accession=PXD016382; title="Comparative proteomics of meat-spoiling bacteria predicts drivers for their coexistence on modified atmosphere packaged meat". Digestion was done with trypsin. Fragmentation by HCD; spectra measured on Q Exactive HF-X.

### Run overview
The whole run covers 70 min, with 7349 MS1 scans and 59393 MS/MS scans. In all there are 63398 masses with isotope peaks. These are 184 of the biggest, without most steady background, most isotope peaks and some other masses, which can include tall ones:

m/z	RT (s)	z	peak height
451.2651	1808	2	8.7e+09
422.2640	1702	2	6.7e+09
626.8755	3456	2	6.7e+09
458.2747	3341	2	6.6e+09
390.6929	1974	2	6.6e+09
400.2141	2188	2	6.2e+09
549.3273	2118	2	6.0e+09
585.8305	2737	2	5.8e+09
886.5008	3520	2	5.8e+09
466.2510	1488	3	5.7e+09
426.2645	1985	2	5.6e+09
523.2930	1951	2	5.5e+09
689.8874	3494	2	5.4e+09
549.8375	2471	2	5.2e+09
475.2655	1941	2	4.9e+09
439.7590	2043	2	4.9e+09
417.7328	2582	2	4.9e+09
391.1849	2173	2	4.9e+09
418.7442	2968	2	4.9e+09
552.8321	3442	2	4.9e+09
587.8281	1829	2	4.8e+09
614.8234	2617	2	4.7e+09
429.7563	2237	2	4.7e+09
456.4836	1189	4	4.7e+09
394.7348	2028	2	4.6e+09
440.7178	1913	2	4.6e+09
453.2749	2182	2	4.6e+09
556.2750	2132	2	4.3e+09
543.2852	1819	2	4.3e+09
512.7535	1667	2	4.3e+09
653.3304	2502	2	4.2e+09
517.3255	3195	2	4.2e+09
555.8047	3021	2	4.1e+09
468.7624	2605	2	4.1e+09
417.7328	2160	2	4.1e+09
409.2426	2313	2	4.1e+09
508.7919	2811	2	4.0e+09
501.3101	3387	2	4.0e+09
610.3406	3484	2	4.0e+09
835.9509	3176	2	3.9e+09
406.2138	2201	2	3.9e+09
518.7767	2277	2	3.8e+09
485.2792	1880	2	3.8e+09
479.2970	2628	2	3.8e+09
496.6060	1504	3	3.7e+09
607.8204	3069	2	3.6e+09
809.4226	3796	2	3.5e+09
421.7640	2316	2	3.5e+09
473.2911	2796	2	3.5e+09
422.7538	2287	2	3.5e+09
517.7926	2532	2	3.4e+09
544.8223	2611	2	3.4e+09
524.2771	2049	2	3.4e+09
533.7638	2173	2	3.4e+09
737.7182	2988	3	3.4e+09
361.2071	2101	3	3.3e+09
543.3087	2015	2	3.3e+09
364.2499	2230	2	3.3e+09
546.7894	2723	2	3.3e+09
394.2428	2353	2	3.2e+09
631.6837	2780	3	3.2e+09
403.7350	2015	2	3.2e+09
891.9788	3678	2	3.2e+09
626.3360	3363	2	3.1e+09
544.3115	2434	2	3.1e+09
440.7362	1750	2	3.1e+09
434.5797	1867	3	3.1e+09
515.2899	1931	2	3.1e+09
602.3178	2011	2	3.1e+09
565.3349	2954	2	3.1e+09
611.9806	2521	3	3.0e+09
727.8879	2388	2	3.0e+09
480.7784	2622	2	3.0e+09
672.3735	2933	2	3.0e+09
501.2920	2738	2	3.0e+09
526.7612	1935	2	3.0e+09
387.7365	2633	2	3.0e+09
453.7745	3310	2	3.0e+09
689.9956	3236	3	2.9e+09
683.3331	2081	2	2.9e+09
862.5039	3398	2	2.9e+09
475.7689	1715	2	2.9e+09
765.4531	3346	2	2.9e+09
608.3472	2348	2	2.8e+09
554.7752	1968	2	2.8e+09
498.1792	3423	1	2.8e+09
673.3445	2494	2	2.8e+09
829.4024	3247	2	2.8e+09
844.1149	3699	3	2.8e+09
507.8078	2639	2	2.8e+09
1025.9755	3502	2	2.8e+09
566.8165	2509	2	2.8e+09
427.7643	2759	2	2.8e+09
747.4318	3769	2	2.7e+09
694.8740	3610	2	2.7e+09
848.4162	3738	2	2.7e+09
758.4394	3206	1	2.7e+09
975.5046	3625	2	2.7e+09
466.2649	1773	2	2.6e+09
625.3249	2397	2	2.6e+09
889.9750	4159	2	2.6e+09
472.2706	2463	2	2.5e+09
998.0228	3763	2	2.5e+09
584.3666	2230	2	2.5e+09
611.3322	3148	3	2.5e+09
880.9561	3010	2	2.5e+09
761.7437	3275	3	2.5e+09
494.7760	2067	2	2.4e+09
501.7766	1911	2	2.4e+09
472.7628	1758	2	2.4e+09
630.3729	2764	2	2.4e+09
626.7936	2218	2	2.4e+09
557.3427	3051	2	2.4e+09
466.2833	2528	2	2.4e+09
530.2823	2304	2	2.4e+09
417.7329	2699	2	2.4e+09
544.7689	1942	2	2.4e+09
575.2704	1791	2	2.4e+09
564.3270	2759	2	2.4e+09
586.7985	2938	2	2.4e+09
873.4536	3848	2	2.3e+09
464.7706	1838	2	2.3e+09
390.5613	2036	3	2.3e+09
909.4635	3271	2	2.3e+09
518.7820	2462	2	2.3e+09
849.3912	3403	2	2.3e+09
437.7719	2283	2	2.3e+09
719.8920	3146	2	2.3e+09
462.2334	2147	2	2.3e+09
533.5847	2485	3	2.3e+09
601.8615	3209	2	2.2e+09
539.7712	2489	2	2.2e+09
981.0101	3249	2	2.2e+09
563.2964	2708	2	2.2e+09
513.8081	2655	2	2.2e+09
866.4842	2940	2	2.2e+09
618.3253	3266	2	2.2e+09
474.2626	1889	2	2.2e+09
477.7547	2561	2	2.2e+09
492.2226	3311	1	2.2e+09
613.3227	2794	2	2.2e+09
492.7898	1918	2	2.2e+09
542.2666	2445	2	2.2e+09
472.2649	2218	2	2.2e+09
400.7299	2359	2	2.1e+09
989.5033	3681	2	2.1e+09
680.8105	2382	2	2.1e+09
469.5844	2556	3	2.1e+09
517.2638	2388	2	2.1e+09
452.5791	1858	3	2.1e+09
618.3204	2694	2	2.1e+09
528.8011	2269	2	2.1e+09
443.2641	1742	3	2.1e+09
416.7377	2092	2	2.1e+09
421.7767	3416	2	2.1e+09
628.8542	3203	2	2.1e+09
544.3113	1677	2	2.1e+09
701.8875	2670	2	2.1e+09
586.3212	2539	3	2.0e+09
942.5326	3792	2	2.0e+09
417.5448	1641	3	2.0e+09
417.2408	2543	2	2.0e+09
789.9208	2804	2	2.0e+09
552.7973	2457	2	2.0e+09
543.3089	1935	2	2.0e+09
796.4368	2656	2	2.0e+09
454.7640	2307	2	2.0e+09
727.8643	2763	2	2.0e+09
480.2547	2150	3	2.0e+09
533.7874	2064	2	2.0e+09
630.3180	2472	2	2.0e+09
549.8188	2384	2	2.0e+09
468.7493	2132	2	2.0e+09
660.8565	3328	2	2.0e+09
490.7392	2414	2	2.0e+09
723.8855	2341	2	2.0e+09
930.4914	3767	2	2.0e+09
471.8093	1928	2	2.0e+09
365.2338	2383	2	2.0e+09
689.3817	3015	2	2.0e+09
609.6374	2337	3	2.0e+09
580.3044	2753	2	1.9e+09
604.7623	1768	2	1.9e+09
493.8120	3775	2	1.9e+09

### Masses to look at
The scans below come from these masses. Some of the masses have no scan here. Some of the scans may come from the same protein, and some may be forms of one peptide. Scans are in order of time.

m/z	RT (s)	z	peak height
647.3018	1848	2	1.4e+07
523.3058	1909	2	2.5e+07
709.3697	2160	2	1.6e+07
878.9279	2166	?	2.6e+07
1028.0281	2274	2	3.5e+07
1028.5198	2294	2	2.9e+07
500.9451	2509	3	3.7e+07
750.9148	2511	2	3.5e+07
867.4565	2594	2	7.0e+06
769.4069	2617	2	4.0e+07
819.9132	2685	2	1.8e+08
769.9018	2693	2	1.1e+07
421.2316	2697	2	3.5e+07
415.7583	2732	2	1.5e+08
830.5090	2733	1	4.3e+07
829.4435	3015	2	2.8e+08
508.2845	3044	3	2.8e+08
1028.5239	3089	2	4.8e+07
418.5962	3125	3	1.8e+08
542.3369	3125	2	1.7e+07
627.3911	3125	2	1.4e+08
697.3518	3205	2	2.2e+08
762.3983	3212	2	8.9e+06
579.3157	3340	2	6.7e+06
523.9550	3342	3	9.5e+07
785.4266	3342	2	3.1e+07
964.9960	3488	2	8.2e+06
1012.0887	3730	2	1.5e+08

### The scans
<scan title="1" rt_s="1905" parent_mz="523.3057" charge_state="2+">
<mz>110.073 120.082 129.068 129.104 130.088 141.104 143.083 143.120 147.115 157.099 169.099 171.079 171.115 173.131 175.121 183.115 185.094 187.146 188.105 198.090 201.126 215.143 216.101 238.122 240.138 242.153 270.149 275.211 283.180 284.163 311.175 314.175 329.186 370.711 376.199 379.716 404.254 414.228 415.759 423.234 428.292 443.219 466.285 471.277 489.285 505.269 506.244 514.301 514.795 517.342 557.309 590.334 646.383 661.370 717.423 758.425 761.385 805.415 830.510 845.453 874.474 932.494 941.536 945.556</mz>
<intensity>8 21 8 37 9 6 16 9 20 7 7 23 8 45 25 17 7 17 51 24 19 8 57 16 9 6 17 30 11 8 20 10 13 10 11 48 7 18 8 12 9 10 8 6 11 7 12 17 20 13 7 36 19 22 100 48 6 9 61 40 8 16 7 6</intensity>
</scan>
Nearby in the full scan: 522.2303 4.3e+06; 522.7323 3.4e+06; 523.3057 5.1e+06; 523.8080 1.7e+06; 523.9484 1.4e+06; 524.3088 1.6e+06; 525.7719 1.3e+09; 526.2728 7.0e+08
Peak labels:
129.104: y1-H2O
130.088: y1-NH3
147.115: y1
188.105: a2
198.090: b2-H2O
216.101: b2
275.211: y2
311.175: b3-H2O
314.175: int. IAE
329.186: b3
404.254: y3
415.759: y7^2
443.219: int. AELE
466.285: y8^2
514.301: precursor-H2O^2
514.795: precursor-NH3^2
517.342: y4
646.383: y5
717.423: y6
830.510: y7
Top candidate: NTIAELEKK (confidence 99%)
Protein: ATP-dependent protease ATP-binding subunit clpL (C122C_1556, A0ABM9V7L8)
Looks chimeric with: LSSPATLNSR [z=2] - y1 175.121, b2 201.126, y3 376.199, y4 489.285, y5 590.334, y6 661.370, y7 758.425, y9 932.494

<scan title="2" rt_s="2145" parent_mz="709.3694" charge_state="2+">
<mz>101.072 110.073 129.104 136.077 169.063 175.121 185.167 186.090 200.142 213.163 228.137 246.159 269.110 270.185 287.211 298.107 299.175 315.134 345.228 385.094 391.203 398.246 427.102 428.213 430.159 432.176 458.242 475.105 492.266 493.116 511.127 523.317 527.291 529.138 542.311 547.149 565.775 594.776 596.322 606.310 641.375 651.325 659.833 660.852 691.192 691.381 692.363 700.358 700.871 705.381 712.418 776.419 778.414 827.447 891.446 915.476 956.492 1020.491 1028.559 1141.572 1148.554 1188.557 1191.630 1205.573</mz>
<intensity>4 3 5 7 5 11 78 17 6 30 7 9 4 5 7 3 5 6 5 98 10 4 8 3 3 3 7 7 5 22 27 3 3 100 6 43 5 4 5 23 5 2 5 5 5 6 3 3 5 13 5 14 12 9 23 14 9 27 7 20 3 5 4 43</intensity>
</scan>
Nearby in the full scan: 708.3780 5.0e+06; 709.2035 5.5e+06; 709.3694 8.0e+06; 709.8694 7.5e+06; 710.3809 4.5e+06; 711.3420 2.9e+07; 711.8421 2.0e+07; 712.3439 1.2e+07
Peak labels:
101.072: imm(Q)
175.121: y1
185.167: a2
213.163: b2
246.159: y2
270.185: b3
299.175: int. IGQ
315.134: int. GQE
345.228: y3
398.246: b4
430.159: int. GQED
492.266: y4
527.291: b5
542.311: y5-CH4SO
565.775: y10-H2O^2
594.776: y11-NH3^2
606.310: y5
651.325: y12-NH3^2
659.833: y12^2
700.358: precursor-H2O^2
705.381: y6
712.418: y7-CH4SO
776.419: y7
827.447: y8-CH4SO
891.446: y8
956.492: y9-CH4SO
1020.491: y9
1141.572: y11-CH4SO
1148.554: y10
1188.557: y11-NH3
1205.573: y11
Top candidate: VIGQEDAVNM[Oxidation]VAR (confidence 99%)
Protein: ATP-dependent protease ATP-binding subunit clpL (C122C_1556, A0ABM9V7L8)

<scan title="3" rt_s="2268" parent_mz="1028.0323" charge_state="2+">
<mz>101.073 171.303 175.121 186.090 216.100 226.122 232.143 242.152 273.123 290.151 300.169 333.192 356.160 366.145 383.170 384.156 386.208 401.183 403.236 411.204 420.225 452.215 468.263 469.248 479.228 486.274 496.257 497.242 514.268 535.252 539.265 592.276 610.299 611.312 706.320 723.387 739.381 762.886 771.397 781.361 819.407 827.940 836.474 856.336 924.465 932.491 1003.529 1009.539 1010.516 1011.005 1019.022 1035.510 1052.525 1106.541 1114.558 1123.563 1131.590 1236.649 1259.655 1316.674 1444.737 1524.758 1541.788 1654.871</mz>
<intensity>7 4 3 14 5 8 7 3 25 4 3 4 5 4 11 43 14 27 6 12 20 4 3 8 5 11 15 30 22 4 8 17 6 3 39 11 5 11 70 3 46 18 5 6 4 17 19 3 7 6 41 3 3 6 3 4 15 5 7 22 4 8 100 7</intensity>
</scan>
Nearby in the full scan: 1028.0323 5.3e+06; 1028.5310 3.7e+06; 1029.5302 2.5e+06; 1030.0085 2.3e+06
Peak labels:
101.073: a1
175.121: y1
186.090: int. GQ
216.100: b2
226.122: int. PQ
232.143: y2
242.152: int. QL
273.123: b3
333.192: y3
383.170: b4-H2O
384.156: b4-NH3
386.208: int. SGQL
401.183: b4
411.204: int. PQGQ
420.225: y4
486.274: a5
496.257: b5-H2O
497.242: b5-NH3
514.268: b5
535.252: y5
539.265: int. PQGQQ
592.276: y6
610.299: int. PQGQQA
706.320: y7
739.381: b7
762.886: y15-NH3^2
771.397: y15^2
819.407: y8
827.940: y16^2
924.465: b9
932.491: y9
1003.529: y10
1019.022: precursor-H2O^2
1052.525: b10
1106.541: b11-NH3
1114.558: y11-NH3
1123.563: b11
1131.590: y11
1236.649: b12
1259.655: y12
1316.674: y13
1444.737: y14
1524.758: y15-NH3
1541.788: y15
1654.871: y16
Top candidate: QSGQLPQGQQAIINGDSTGR (confidence 99%)
Protein: ATP-dependent protease ATP-binding subunit clpL (C122C_1556, A0ABM9V7L8)

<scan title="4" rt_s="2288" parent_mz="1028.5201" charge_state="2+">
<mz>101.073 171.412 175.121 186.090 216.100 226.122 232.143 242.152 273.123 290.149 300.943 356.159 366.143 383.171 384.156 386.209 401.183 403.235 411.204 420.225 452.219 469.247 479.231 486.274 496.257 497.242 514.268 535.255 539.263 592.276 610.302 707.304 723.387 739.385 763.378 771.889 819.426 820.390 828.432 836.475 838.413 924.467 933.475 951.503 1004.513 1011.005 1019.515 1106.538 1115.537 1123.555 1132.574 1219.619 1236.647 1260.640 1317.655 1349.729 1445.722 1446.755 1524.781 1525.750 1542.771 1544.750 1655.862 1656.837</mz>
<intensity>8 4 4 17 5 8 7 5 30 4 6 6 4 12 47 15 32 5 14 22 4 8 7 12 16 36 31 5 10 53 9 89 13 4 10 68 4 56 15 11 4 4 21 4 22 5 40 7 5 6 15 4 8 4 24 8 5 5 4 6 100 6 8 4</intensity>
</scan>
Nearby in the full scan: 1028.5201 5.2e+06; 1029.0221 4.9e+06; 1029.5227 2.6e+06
Compared with scan 3, the neutral mass is about 0.98 Da heavier. Shared peaks include that scan's b9, b11, b12, y1, y2, y4, y5 and y6. Moved by the same mass: scan 3's y7 to 707.304, y8 to 820.390, y9 to 933.475, y10 to 1004.513, y11 to 1132.574.
Peak labels:
101.073: a1
175.121: y1
186.090: int. GQ
216.100: b2
226.122: int. PQ
232.143: y2
242.152: int. QL
273.123: b3
383.171: b4-H2O
384.156: b4-NH3
386.209: int. SGQL
401.183: b4
411.204: int. PQGQ
420.225: y4
486.274: a5
496.257: b5-H2O
497.242: b5-NH3
514.268: b5
535.255: y5
539.263: int. PQGQQ
592.276: y6
610.302: int. PQGQQA
707.304: y7
739.385: b7
763.378: y15-NH3^2
771.889: y15^2
819.426: y16-H2O^2
820.390: y8
828.432: y16^2
924.467: b9
933.475: y9
1004.513: y10
1019.515: precursor-H2O^2
1106.538: b11-NH3
1115.537: y11-NH3
1123.555: b11
1132.574: y11
1219.619: b12-NH3
1236.647: b12
1260.640: y12
1317.655: y13
1349.729: b13
1445.722: y14
1446.755: b14-H2O
1525.750: y15-NH3
1542.771: y15
1655.862: y16
Top candidate: QSGQLPQGQQAIIN[Deamidated]GDSTGR (confidence 99%)
Protein: ATP-dependent protease ATP-binding subunit clpL (C122C_1556, A0ABM9V7L8)

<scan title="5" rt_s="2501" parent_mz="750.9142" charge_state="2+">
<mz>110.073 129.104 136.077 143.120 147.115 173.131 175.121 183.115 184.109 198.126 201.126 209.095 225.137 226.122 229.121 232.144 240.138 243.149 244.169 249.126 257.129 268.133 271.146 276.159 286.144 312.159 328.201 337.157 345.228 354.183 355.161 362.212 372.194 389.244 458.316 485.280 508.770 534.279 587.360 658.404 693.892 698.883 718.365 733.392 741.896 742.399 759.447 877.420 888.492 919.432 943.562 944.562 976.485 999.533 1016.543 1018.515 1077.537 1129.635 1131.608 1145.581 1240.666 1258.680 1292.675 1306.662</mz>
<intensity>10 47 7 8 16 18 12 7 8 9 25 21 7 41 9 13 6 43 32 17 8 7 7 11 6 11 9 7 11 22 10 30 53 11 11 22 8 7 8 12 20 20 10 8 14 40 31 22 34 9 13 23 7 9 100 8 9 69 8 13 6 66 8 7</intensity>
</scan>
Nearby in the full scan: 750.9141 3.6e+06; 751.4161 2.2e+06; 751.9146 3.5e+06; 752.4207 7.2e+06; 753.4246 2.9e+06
Peak labels:
175.121: y1
225.137: b2-H2O
226.122: b2-NH3
232.144: y2
243.149: b2
328.201: y3-NH3
345.228: y3
354.183: b3-H2O
372.194: b3
458.316: y4
485.280: b4
587.360: y5
693.892: y12^2
742.399: precursor-NH3^2
759.447: y7
888.492: y8
999.533: y9-NH3
1016.543: y9
1129.635: y10
1240.666: y11-H2O
1258.680: y11
Top candidate: NKEIQETAEILGR (confidence 99%)
Protein: ATP-dependent protease ATP-binding subunit clpL (C122C_1556, A0ABM9V7L8)

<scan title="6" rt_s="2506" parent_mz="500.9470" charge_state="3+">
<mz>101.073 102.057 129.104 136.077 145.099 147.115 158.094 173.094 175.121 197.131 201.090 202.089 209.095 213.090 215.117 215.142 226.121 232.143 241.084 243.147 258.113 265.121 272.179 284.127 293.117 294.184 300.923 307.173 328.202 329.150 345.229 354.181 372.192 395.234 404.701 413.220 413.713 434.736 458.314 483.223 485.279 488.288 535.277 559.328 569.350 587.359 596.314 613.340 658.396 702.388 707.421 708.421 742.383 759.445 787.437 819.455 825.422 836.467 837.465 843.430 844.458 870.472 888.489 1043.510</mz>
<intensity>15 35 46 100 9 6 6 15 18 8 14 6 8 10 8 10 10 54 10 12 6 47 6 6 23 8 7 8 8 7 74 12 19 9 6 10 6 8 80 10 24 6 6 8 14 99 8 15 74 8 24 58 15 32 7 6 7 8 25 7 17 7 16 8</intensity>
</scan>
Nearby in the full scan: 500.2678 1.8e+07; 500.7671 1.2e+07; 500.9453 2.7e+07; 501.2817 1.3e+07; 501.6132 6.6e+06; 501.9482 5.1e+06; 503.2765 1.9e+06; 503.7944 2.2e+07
Same neutral mass as scan 5, in a different charge state and at about the same time. Recurring here: that scan's b4, y1, y2, y3, y4, y5, y7 and y8.
Peak labels:
101.073: imm(Q)
102.057: imm(E)
145.099: int. TA-CO
158.094: y1-NH3
173.094: int. TA
175.121: y1
201.090: int. AE
215.117: y2-NH3
226.121: b2-NH3
232.143: y2
243.147: b2
258.113: int. QE
294.184: y5^2
307.173: b5^2
328.202: y3-NH3
345.229: y3
354.181: b3-H2O
372.192: b3
458.314: y4
485.279: b4
569.350: y5-H2O
587.359: y5
596.314: b5-NH3
613.340: b5
658.396: y6
742.383: b6
759.445: y7
825.422: b7-H2O
843.430: b7
870.472: y8-H2O
888.489: y8
1043.510: b9
Top candidate: NKEIQETAEILGR (confidence 99%)
Protein: ATP-dependent protease ATP-binding subunit clpL (C122C_1556, A0ABM9V7L8)

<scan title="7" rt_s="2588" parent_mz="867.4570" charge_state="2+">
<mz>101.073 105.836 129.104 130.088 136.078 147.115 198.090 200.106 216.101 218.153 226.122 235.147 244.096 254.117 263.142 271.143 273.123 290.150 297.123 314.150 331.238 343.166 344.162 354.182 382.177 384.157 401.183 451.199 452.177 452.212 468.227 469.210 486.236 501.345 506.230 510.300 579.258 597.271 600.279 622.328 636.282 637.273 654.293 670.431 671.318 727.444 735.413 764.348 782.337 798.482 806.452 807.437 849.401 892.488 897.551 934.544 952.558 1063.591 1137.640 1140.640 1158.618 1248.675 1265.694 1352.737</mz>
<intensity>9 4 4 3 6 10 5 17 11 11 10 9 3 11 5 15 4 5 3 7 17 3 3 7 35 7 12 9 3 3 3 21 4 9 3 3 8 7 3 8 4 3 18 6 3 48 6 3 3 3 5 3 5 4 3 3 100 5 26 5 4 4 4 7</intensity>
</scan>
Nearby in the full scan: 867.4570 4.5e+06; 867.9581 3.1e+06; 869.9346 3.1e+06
Peak labels:
101.073: imm(Q)
129.104: y1-H2O
130.088: y1-NH3
147.115: y1
198.090: int. QS-H2O
200.106: int. AQ
216.101: int. QS
218.153: y2
226.122: a3
254.117: b3
271.143: int. AAQ
273.123: int. SQG
314.150: int. QGQ
331.238: y3
344.162: int. QSQ
354.182: a4
382.177: b4
401.183: int. QSQG
451.199: b5-H2O
469.210: b5
501.345: y5
510.300: int. PEGIL
579.258: b6-H2O
597.271: b6
622.328: int. PQPEGI
636.282: b7-H2O
654.293: b7
727.444: y7
764.348: b8-H2O
934.544: y9-H2O
952.558: y9
1063.591: y10-NH3
1137.640: y11
1248.675: y12-NH3
1265.694: y12
1352.737: y13
Top candidate: [Gln->pyro-Glu]-QAAQSQGQPQPEGILAK (confidence 99%)
Protein: a variant or close relative of ATP-dependent protease ATP-binding subunit clpL (C122C_1556, A0ABM9V7L8)

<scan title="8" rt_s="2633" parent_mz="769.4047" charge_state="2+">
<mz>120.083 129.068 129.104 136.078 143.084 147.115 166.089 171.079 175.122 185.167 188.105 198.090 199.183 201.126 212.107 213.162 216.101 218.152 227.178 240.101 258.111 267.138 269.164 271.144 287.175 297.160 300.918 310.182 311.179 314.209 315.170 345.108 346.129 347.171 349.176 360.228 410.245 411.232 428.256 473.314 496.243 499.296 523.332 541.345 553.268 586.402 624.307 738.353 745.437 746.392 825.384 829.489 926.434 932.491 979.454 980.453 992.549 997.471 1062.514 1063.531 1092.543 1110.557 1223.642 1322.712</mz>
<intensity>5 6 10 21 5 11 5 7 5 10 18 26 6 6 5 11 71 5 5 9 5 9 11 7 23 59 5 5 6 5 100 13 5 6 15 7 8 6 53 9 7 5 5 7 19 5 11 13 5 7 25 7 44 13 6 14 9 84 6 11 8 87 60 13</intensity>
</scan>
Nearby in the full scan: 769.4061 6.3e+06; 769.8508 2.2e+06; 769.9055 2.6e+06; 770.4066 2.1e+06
Peak labels:
120.083: imm(F)
129.068: int. AG
129.104: y1-H2O
147.115: y1
185.167: int. VI-CO
188.105: a2
198.090: b2-H2O
199.183: int. II-CO
201.126: int. TV
213.162: int. VI
216.101: b2
227.178: int. II
287.175: a3
297.160: b3-H2O
314.209: int. TVI
315.170: b3
349.176: y3
410.245: b4-H2O
411.232: b4-NH3
428.256: b4
496.243: y4
523.332: b5-H2O
541.345: b5
553.268: y5
624.307: y6
738.353: y7
825.384: y8
926.434: y9
979.454: y10-H2O
980.453: y10-NH3
997.471: y10
1092.543: y11-H2O
1110.557: y11
1223.642: y12
1322.712: y13
Top candidate: NTVIIATSNAGFSDK (confidence 99%)
Protein: ATP-dependent protease ATP-binding subunit clpL (C122C_1556, A0ABM9V7L8)
Looks chimeric with: DNDMMSVQTAVGDR [z=2] - y1 175.122, b3 345.108, y3 347.171, y7 746.392, y9 932.491, y10 1063.531

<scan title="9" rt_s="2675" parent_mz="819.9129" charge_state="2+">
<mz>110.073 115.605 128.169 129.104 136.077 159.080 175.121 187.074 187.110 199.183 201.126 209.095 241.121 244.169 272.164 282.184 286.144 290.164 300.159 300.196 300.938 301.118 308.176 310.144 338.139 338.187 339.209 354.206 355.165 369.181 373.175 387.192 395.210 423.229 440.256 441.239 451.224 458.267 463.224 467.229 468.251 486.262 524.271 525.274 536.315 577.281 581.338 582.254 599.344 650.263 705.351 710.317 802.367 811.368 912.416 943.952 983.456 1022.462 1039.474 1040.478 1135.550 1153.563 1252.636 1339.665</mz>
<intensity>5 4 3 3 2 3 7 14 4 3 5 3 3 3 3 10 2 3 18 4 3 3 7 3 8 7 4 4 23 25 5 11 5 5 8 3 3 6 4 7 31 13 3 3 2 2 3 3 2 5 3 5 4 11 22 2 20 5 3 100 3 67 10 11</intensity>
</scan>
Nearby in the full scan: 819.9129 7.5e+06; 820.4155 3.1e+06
Peak labels:
136.077: imm(Y)
159.080: a2
175.121: y1
187.074: b2
187.110: int. SV
201.126: int. IS
272.164: a3
282.184: int. ISV-H2O
300.159: b3
300.196: int. ISV
338.187: y2
369.181: b4-H2O
387.192: b4
458.267: a5
467.229: y3
468.251: b5-H2O
486.262: b5
577.281: y10^2
581.338: b6-H2O
582.254: y4
599.344: b6
710.317: y5
811.368: y6
912.416: y7
983.456: y8
1022.462: y9-H2O
1040.478: y9
1135.550: y10-H2O
1153.563: y10
1252.636: y11
1339.665: y12
Top candidate: GEISVIGATTQDEYR (confidence 60%); alternatively GELSVIGATTQDEYR (confidence 35%)
These differ only by I and L, which have the same mass.
Protein: ATP-dependent protease ATP-binding subunit clpL (C122C_1556, A0ABM9V7L8)

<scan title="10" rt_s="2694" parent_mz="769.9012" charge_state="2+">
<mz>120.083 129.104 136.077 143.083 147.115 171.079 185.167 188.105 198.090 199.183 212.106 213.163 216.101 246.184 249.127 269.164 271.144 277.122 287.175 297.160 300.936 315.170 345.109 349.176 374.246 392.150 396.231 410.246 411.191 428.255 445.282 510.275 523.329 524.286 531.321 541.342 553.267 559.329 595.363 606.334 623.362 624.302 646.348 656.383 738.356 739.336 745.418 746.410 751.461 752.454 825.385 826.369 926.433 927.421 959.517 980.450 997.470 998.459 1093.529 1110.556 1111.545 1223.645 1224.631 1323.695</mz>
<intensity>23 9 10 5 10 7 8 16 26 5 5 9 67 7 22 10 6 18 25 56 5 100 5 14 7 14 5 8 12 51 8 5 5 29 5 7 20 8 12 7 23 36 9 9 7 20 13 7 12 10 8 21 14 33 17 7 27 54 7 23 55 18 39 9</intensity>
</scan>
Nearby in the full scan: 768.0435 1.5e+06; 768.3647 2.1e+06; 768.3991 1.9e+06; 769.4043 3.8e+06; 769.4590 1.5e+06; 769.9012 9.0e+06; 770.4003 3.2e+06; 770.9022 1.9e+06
Against scan 8, the neutral mass is about 0.99 Da heavier. Recurring here: that scan's b2, b3, b4, b5, y1, y3, y5 and y6. Moved by the same mass: scan 8's y7 to 739.336, y8 to 826.369, y9 to 927.421, y10 to 998.459, y11 to 1111.545.
Peak labels:
120.083: imm(F)
129.104: y1-H2O
147.115: y1
185.167: int. VI-CO
188.105: a2
198.090: b2-H2O
213.163: int. VI
216.101: b2
287.175: a3
297.160: b3-H2O
315.170: b3
349.176: y3
410.246: b4-H2O
428.255: b4
523.329: b5-H2O
541.342: b5
553.267: y5
624.302: y6
739.336: y7
826.369: y8
927.421: y9
980.450: y10-H2O
998.459: y10
1093.529: y11-H2O
1111.545: y11
1224.631: y12
1323.695: y13
Top candidate: NTVIIATSN[Deamidated]AGFSDK (confidence 98%)
Protein: ATP-dependent protease ATP-binding subunit clpL (C122C_1556, A0ABM9V7L8)

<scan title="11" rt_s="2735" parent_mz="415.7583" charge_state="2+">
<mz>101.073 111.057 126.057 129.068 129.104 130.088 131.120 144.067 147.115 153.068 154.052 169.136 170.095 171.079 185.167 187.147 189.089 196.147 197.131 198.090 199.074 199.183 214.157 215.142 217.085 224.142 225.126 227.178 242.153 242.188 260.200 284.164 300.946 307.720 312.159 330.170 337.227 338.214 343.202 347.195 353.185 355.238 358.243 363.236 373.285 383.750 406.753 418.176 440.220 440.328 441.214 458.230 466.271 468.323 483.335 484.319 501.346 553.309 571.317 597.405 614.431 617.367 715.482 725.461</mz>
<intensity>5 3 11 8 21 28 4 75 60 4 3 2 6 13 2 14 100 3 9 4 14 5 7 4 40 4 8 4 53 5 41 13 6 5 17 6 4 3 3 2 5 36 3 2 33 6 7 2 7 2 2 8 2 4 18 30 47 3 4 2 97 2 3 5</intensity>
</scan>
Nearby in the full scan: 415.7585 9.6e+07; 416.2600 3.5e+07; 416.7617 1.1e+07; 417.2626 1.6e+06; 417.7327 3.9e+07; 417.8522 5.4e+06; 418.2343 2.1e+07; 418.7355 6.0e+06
Peak labels:
101.073: imm(Q)
129.104: y1-H2O
130.088: y1-NH3
147.115: y1
187.147: int. TL-CO
189.089: a2
197.131: int. TL-H2O
199.074: b2-H2O
199.183: int. IL-CO
214.157: int. LQ-CO
215.142: int. TL
217.085: b2
227.178: int. IL
242.153: int. LQ
242.188: y2-H2O
260.200: y2
307.720: y5^2
312.159: b3-H2O
330.170: b3
343.202: int. TLQ
355.238: int. LQI
358.243: y6^2
373.285: y3
406.753: precursor-H2O^2
440.220: b4-H2O
458.230: b4
468.323: int. LQIL
483.335: y4-H2O
484.319: y4-NH3
501.346: y4
553.309: b5-H2O
571.317: b5
597.405: y5-NH3
614.431: y5
715.482: y6
Top candidate: DTLQILK (confidence 99%)
Protein: ATP-dependent protease ATP-binding subunit clpL (C122C_1556, A0ABM9V7L8)

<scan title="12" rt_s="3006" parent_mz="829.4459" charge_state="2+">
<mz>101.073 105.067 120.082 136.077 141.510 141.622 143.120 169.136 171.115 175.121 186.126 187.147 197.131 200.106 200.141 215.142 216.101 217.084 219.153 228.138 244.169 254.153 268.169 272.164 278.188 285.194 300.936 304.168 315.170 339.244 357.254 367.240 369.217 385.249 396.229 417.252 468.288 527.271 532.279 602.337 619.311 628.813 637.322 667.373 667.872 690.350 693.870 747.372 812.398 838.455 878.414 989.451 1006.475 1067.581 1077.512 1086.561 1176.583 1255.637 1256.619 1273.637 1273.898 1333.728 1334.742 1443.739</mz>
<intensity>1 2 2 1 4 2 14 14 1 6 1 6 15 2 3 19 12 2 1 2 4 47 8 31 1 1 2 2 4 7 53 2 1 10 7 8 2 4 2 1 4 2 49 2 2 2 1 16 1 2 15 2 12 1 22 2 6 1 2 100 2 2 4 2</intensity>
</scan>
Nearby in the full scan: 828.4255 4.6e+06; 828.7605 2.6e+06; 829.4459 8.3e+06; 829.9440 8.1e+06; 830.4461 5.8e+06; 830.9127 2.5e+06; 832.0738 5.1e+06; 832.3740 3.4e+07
Peak labels:
101.073: imm(Q)
143.120: int. GI-CO
171.115: int. GI
175.121: y1
187.147: a2
197.131: b2-H2O
200.106: int. AQ
215.142: b2
216.101: int. GAS
244.169: a3
254.153: b3-H2O
268.169: int. GIP
272.164: b3
304.168: y2
357.254: a4
367.240: b4-H2O
369.217: int. TGIP
385.249: b4
396.229: int. PVAQ
417.252: y3
527.271: int. PVAQM
532.279: y4
619.311: y5
628.813: y12-NH3^2
637.322: y12^2
690.350: y6
693.870: y13^2
747.372: y7
878.414: y8
989.451: y9-NH3
1006.475: y9
1077.512: y10
1176.583: y11
1256.619: y12-NH3
1273.637: y12
1443.739: y14
Top candidate: LTGIPVAQMGASDIER (confidence 99%)
Protein: ATP-dependent protease ATP-binding subunit clpL (C122C_1556, A0ABM9V7L8)

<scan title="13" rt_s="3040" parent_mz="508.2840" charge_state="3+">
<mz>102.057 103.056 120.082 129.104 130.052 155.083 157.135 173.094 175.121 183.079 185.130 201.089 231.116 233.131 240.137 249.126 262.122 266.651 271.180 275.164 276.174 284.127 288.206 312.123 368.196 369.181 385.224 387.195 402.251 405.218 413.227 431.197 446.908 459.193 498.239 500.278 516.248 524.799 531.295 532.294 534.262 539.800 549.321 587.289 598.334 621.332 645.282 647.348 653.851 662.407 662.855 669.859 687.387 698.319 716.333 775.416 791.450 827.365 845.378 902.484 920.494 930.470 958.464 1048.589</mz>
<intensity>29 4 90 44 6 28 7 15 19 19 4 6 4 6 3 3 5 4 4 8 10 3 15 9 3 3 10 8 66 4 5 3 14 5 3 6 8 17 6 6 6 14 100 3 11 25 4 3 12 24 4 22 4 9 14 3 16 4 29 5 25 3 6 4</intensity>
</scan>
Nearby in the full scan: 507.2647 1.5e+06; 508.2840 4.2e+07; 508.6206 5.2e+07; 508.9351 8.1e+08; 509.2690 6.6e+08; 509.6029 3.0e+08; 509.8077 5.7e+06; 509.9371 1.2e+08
Peak labels:
102.057: imm(E)
120.082: imm(F)
157.135: a2
175.121: y1
185.130: b2
266.651: y4-NH3^2
275.164: y4^2
385.224: y3-NH3
402.251: y3
446.908: y10^3
532.294: y4-NH3
539.800: y8^2
549.321: y4
621.332: y9^2
669.859: y10^2
775.416: y6
Top candidate: LAPYFRPEFLNR (confidence 80%); alternatively LAPYFRPEFNLR (confidence 15%)
Two adjacent residues could be the other way round.
Protein: ATP-dependent protease ATP-binding subunit clpL (C122C_1556, A0ABM9V7L8), if the peptide is right

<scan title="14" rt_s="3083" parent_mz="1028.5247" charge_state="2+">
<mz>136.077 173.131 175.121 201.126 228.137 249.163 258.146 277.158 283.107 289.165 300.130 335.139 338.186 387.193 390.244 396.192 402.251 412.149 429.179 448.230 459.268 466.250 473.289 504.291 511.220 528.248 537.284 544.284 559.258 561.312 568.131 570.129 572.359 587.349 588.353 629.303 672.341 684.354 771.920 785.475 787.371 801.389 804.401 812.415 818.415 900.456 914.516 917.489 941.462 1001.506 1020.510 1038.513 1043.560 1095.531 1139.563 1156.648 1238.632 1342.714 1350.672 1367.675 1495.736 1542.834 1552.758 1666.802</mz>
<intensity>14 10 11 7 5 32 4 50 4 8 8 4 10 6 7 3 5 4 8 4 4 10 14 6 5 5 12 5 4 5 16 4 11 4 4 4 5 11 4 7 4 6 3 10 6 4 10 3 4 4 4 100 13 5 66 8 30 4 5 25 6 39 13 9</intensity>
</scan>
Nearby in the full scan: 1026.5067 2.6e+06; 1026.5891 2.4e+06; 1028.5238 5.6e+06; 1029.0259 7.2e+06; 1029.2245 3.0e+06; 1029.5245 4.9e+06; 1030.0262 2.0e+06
Peak labels:
136.077: imm(Y)
173.131: int. VT-CO
175.121: y1
201.126: int. VT
228.137: int. IN
249.163: a2
277.158: b2
338.186: y2
390.244: b3
429.179: int. NGQE
466.250: y3
504.291: b4
537.284: y4
544.284: b5-NH3
561.312: b5
672.341: b6-NH3
684.354: y5
801.389: b7-NH3
812.415: y6
818.415: b7
900.456: b8-NH3
917.489: b8
941.462: y7
1001.506: b9-NH3
1020.510: y8-H2O
1038.513: y8
1139.563: y9
1238.632: y10
1367.675: y11
1495.736: y12
1552.758: y13
1666.802: y14
Top candidate: YLINGQEVTPEQFAQYR (confidence 99%)
Protein: ATP-dependent protease ATP-binding subunit clpL (C122C_1556, A0ABM9V7L8)

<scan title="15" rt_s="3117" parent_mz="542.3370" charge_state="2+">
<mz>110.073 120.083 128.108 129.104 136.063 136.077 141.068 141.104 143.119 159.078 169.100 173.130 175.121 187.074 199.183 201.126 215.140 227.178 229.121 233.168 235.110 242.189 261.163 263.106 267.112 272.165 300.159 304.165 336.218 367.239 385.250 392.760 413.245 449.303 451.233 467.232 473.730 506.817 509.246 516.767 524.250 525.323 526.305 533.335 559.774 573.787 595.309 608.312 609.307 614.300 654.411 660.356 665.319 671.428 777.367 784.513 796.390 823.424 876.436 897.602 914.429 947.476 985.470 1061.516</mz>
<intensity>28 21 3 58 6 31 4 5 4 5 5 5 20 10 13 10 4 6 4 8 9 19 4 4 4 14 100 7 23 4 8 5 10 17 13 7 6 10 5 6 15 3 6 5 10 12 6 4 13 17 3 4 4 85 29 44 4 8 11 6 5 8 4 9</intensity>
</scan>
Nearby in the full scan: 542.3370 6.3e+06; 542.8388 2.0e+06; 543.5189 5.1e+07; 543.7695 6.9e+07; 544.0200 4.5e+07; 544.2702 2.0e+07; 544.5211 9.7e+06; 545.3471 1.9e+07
Peak labels:
141.104: int. PA-CO
159.078: a2
169.100: int. PA
173.130: int. LS-CO
175.121: y1
187.074: b2
199.183: int. II-CO
201.126: int. LS
227.178: int. II
229.121: int. DI
242.189: int. IK
272.165: int. ALS
300.159: b3
336.218: y6^2
385.250: a4
392.760: y7^2
413.245: b4
449.303: y8^2
506.817: y9^2
525.323: y5-H2O
526.305: y5-NH3
533.335: precursor-H2O^2
671.428: y6
784.513: y7
897.602: y8
Top candidate: ADIIKPALSR (confidence 99%)
Protein: ATP-dependent protease ATP-binding subunit clpL (C122C_1556, A0ABM9V7L8)

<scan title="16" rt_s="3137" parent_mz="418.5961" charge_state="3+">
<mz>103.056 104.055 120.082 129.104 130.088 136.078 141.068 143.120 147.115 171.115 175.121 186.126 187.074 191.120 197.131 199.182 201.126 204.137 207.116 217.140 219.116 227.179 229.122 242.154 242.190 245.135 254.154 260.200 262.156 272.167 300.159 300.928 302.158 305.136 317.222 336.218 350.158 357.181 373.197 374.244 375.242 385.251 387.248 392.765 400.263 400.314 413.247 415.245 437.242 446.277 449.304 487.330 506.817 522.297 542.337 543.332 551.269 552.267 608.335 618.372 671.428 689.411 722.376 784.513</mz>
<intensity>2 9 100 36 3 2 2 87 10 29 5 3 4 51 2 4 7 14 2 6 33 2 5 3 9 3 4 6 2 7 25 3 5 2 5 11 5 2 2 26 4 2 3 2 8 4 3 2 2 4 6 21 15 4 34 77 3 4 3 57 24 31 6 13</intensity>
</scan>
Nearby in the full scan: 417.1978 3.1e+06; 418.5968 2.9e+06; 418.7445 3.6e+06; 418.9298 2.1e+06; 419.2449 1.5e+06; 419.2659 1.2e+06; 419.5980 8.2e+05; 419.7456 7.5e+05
Relative to scan 15, the neutral mass is about 170.11 Da heavier. The two peak together, so the shorter may have broken off the longer in the ion source. The peaks in common include that scan's y1, y6, y6^2, y7, y8^2 and y9^2. Moved by the same mass: scan 15's b2 to 357.181 (b4 here).
Peak labels:
143.120: a2
171.115: b2
175.121: y1
242.154: b3
262.156: y2
272.167: y5^2
300.159: int. LAD
336.218: y6^2
357.181: b4
375.242: y3
413.247: int. LADI
446.277: y4
449.304: y8^2
506.817: y9^2
542.337: y10^2
543.332: y5
671.428: y6
784.513: y7
Top candidate: GLADIIKPALSR (confidence 99%)
Protein: ATP-dependent protease ATP-binding subunit clpL (C122C_1556, A0ABM9V7L8)

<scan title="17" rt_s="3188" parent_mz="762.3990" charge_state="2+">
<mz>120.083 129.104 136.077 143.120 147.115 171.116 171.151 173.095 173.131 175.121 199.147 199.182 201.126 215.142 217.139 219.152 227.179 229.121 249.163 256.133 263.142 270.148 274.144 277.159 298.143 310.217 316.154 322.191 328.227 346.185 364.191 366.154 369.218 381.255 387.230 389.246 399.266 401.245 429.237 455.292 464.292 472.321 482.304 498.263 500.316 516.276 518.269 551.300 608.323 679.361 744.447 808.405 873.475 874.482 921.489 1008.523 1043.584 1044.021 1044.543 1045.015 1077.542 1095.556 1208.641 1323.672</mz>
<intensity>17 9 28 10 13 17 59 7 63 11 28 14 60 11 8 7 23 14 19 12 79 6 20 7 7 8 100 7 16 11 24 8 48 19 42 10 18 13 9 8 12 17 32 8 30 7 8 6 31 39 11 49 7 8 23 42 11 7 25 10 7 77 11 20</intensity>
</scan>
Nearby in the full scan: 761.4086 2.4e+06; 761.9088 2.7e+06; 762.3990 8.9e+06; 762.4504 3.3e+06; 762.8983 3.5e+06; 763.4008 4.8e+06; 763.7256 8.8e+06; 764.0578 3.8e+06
Peak labels:
120.083: imm(F)
173.131: a2
175.121: y1
201.126: b2
229.121: int. ID
298.143: b3-H2O
316.154: b3
322.191: y2
401.245: a4
429.237: b4
498.263: b5-H2O
516.276: b5
551.300: y4
608.323: y5
679.361: y6
808.405: y7
921.489: y8
1008.523: y9
1077.542: y10-H2O
1095.556: y10
1208.641: y11
1323.672: y12
Top candidate: SIDISSLEAGTQFR (confidence 99%)
Protein: ATP-dependent protease ATP-binding subunit clpL (C122C_1556, A0ABM9V7L8)

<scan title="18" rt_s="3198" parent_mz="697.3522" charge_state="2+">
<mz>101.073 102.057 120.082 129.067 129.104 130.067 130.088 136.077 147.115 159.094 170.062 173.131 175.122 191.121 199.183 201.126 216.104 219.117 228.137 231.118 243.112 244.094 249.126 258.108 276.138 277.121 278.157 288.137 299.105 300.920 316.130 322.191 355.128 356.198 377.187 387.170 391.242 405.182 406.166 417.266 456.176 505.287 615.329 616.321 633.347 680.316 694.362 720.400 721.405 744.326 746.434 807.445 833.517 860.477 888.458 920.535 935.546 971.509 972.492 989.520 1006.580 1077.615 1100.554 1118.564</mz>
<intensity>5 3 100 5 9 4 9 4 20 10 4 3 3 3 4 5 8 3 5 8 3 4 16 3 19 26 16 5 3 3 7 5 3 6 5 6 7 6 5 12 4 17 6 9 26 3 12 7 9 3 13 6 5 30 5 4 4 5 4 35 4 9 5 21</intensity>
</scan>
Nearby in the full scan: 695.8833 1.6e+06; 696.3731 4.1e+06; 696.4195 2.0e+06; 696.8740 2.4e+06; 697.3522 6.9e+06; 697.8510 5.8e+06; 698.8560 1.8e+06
Peak labels:
101.073: a2
102.057: imm(E)
120.082: imm(F)
129.067: b2
129.104: y1-H2O
130.088: y1-NH3
147.115: y1
191.121: int. AF-CO
219.117: int. AF
228.137: int. NI
243.112: int. QN
244.094: int. EN
249.126: int. FE-CO
276.138: b3
277.121: int. FE
278.157: y2
356.198: int. NIQ
377.187: a4
387.170: b4-H2O
391.242: y3
405.182: b4
406.166: int. FEE
505.287: y4
616.321: y5-NH3
633.347: y5
744.326: b7-NH3
746.434: y6
860.477: y7
971.509: y8-H2O
972.492: y8-NH3
989.520: y8
1100.554: y9-H2O
1118.564: y9
Top candidate: GAFEENIQNLMK (confidence 99%)
Protein: ATP-dependent protease ATP-binding subunit clpL (C122C_1556, A0ABM9V7L8)

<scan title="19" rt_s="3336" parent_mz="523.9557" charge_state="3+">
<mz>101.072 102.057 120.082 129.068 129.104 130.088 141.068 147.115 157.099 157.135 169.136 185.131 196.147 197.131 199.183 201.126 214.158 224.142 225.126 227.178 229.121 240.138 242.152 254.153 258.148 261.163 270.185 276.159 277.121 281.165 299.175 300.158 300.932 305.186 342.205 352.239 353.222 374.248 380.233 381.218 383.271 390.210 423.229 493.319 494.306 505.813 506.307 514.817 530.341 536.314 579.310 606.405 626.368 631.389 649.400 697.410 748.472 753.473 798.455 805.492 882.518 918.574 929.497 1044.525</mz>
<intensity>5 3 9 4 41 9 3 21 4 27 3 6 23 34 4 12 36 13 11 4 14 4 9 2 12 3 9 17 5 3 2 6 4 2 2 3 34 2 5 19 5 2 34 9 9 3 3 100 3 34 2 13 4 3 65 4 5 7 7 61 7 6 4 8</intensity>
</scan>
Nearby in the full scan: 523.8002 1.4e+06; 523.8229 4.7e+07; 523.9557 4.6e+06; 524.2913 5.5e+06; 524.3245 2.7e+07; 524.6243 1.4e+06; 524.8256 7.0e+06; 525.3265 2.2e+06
Peak labels:
129.104: y1-H2O
130.088: y1-NH3
147.115: y1
157.135: a2
185.131: b2
201.126: y2-NH3
300.158: b3
305.186: y3
579.310: y11^2
626.368: y6
697.410: y7
798.455: y8
929.497: y9
1044.525: y10
Top candidate: AIDLLDMTAAHLSAK (confidence 90%)
Protein: ATP-dependent protease ATP-binding subunit clpL (C122C_1556, A0ABM9V7L8)
Looks chimeric with: QLGVLLFEK [z=2] - b2 242.152, y2 276.159, b3 299.175, y3 423.229, y4 536.314, y5 649.400, y6 748.472, y7 805.492, y8 918.574

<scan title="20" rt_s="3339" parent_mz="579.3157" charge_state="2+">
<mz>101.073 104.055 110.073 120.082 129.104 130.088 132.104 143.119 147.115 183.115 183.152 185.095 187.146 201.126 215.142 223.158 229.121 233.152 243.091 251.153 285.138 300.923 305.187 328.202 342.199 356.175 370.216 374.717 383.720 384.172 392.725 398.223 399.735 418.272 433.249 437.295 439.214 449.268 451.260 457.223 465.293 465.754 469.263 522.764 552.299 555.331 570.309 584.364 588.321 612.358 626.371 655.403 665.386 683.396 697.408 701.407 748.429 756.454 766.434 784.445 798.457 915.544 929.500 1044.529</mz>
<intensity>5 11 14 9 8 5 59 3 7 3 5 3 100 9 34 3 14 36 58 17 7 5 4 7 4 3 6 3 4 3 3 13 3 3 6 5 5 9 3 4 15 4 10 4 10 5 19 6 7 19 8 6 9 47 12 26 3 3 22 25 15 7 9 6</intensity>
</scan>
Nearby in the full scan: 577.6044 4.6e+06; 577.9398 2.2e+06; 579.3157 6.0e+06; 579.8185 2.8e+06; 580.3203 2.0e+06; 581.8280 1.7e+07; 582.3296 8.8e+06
Relative to scan 19, this peptide measures about 412.23 Da lighter. The two peak together, so the shorter may have broken off the longer in the ion source. The peaks in common include that scan's y1, y3, y6, y7, y8, y9 and y10.
Peak labels:
104.055: imm(M)
110.073: imm(H)
129.104: y1-H2O
130.088: y1-NH3
147.115: y1
201.126: a2
229.121: b2
305.187: y3
399.735: y8^2
418.272: y4
522.764: y10^2
555.331: y5
570.309: precursor-H2O^2
626.371: y6
697.408: y7
798.457: y8
929.500: y9
1044.529: y10
Top candidate: LDMTAAHLSAK (confidence 90%)
Protein: ATP-dependent protease ATP-binding subunit clpL (C122C_1556, A0ABM9V7L8)

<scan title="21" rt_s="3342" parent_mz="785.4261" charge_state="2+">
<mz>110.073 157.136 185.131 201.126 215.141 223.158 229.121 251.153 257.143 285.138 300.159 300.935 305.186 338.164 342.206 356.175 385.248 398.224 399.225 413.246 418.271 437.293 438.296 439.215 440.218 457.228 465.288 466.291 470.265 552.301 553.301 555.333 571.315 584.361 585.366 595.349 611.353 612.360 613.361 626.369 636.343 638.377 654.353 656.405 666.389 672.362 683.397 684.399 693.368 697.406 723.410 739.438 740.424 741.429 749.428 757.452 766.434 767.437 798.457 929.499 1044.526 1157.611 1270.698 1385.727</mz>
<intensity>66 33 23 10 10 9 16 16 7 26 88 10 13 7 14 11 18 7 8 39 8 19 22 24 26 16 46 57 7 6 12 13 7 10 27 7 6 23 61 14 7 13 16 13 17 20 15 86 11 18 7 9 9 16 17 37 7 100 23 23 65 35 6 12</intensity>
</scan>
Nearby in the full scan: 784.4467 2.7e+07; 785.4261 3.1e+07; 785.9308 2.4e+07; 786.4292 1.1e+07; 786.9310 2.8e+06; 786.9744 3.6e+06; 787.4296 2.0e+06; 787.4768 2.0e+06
Same neutral mass as scan 19, in a different charge state and at about the same time. Shared peaks include that scan's b2, b3, y3, y6, y7, y8, y9 and y10.
Peak labels:
110.073: imm(H)
157.136: a2
185.131: b2
201.126: y2-NH3
300.159: b3
305.186: y3
342.206: int. IDL
385.248: a4
413.246: b4
418.271: y4
555.333: y5
626.369: y6
693.368: y13^2
697.406: y7
798.457: y8
929.499: y9
1044.526: y10
1157.611: y11
1270.698: y12
1385.727: y13
Top candidate: AIDLLDMTAAHLSAK (confidence 99%)
Protein: ATP-dependent protease ATP-binding subunit clpL (C122C_1556, A0ABM9V7L8)

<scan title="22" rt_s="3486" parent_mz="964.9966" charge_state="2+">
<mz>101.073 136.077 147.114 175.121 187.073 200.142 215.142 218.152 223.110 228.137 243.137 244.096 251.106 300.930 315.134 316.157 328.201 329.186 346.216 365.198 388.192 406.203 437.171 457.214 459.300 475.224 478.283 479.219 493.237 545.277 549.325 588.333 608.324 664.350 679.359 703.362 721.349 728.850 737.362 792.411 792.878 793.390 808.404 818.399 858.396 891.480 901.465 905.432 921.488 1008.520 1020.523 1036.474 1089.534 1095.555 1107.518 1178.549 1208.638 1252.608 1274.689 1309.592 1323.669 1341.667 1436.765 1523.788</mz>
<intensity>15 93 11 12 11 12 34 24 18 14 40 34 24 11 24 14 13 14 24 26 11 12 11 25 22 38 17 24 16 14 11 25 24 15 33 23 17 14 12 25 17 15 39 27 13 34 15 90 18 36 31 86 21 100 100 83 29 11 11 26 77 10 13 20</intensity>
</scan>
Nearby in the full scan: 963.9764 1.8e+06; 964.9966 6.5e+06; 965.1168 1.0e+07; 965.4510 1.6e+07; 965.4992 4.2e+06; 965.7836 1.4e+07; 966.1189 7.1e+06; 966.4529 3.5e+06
Compared with scan 17, the neutral mass is about 405.20 Da heavier. Recurring here: scan 17's y5, y6, y7, y8, y9, y10, y11 and y12. Moved by the same mass: that scan's b3 to 721.349 (b6 here).
Peak labels:
101.073: imm(Q)
136.077: imm(Y)
175.121: y1
215.142: a2
243.137: b2
388.192: b3-H2O
406.203: b3
475.224: b4-H2O
479.219: int. YSID
493.237: b4
608.324: y5
679.359: y6
721.349: b6
808.404: y7
921.488: y8
1008.520: y9
1095.555: y10
1208.638: y11
1323.669: y12
1436.765: y13
1523.788: y14
Top candidate: EIYSIDISSLEAGTQFR (confidence 99%)
Protein: ATP-dependent protease ATP-binding subunit clpL (C122C_1556, A0ABM9V7L8)
Looks chimeric with: LNHIADQVESYADQMAAMSDDELQAK [z=3] - y1 147.114, y2 218.152, b2 228.137, b3 365.198, y4 459.300, b4 478.283, b5 549.325, b6 664.350, b7 792.411, y7 818.399, b8 891.480, y8 905.432, b9 1020.523, y9 1036.474, y10 1107.518, y11 1178.549, y12 1309.592, b12 1341.667

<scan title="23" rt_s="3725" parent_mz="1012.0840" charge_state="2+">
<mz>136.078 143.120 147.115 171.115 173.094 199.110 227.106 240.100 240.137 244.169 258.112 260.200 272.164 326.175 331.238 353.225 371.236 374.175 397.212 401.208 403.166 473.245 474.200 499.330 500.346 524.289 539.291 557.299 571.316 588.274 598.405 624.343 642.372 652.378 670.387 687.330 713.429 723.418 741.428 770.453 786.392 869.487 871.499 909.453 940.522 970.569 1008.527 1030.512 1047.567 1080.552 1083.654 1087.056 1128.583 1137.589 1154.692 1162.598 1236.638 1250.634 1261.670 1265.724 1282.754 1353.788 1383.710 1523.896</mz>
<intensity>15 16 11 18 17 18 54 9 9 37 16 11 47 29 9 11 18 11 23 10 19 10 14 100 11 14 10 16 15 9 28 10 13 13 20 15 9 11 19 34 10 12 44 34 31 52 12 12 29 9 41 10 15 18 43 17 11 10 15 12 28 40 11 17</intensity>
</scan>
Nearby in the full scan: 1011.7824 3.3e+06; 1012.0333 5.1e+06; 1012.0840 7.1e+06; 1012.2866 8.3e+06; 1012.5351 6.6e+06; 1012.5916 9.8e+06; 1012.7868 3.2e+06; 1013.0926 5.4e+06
Peak labels:
143.120: int. AV-CO
147.115: y1
171.115: int. AV
173.094: b2
240.137: int. PAA
244.169: a3
260.200: y2
272.164: b3
331.238: y3
353.225: b4-H2O
371.236: b4
499.330: y5
539.291: b6-H2O
557.299: b6
598.405: y6
652.378: b7-H2O
670.387: b7
713.429: y7
723.418: b8-H2O
741.428: b8
770.453: y8
869.487: b9
871.499: y9
940.522: b10
970.569: y10
1083.654: y11
1154.692: y12
1265.724: y13-NH3
1282.754: y13
1353.788: y14
1523.896: y16
Top candidate: TAVVEGLAQAIVTGDVPAAIK (confidence 99%)
Protein: ATP-dependent protease ATP-binding subunit clpL (C122C_1556, A0ABM9V7L8)

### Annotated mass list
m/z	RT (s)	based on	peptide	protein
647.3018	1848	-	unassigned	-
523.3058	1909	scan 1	NTIAELEKK	ATP-dependent protease ATP-binding subunit clpL (A0ABM9V7L8)
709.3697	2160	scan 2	VIGQEDAVNM[Oxidation]VAR	ATP-dependent protease ATP-binding subunit clpL (A0ABM9V7L8)
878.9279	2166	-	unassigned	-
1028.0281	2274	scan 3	QSGQLPQGQQAIINGDSTGR	ATP-dependent protease ATP-binding subunit clpL (A0ABM9V7L8)
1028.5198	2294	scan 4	QSGQLPQGQQAIIN[Deamidated]GDSTGR	ATP-dependent protease ATP-binding subunit clpL (A0ABM9V7L8)
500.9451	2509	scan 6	NKEIQETAEILGR	ATP-dependent protease ATP-binding subunit clpL (A0ABM9V7L8)
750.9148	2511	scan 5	NKEIQETAEILGR	ATP-dependent protease ATP-binding subunit clpL (A0ABM9V7L8)
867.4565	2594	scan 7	[Gln->pyro-Glu]-QAAQSQGQPQPEGILAK	a variant or close relative of ATP-dependent protease ATP-binding subunit clpL (A0ABM9V7L8)
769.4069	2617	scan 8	NTVIIATSNAGFSDK	ATP-dependent protease ATP-binding subunit clpL (A0ABM9V7L8)
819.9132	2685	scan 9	GEISVIGATTQDEYR (I or L uncertain)	ATP-dependent protease ATP-binding subunit clpL (A0ABM9V7L8)
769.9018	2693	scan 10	NTVIIATSN[Deamidated]AGFSDK	ATP-dependent protease ATP-binding subunit clpL (A0ABM9V7L8)
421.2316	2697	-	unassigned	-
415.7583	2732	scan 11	DTLQILK	ATP-dependent protease ATP-binding subunit clpL (A0ABM9V7L8)
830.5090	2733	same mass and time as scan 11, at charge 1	DTLQILK	ATP-dependent protease ATP-binding subunit clpL (A0ABM9V7L8)
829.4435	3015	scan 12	LTGIPVAQMGASDIER	ATP-dependent protease ATP-binding subunit clpL (A0ABM9V7L8)
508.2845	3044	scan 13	LAPYFRPEFLNR (uncertain)	ATP-dependent protease ATP-binding subunit clpL (A0ABM9V7L8), if the peptide is right
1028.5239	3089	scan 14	YLINGQEVTPEQFAQYR	ATP-dependent protease ATP-binding subunit clpL (A0ABM9V7L8)
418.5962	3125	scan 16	GLADIIKPALSR	ATP-dependent protease ATP-binding subunit clpL (A0ABM9V7L8)
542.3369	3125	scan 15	ADIIKPALSR	ATP-dependent protease ATP-binding subunit clpL (A0ABM9V7L8)
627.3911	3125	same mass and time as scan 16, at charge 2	GLADIIKPALSR	ATP-dependent protease ATP-binding subunit clpL (A0ABM9V7L8)
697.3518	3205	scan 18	GAFEENIQNLMK	ATP-dependent protease ATP-binding subunit clpL (A0ABM9V7L8)
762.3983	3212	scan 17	SIDISSLEAGTQFR	ATP-dependent protease ATP-binding subunit clpL (A0ABM9V7L8)
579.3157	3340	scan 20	LDMTAAHLSAK	ATP-dependent protease ATP-binding subunit clpL (A0ABM9V7L8)
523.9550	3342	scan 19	AIDLLDMTAAHLSAK	ATP-dependent protease ATP-binding subunit clpL (A0ABM9V7L8)
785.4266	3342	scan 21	AIDLLDMTAAHLSAK	ATP-dependent protease ATP-binding subunit clpL (A0ABM9V7L8)
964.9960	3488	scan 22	EIYSIDISSLEAGTQFR	ATP-dependent protease ATP-binding subunit clpL (A0ABM9V7L8)
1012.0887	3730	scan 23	TAVVEGLAQAIVTGDVPAAIK	ATP-dependent protease ATP-binding subunit clpL (A0ABM9V7L8)

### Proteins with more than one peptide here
- Scans 1, 2, 3, 4, 5, 6, 7, 8, 9, 10, 11, 12, 14, 15, 16, 17, 18, 19, 20, 21, 22 and 23: 18 peptides of ATP-dependent protease ATP-binding subunit clpL (C122C_1556, A0ABM9V7L8) or of its close relatives. Scan 13 may belong here too.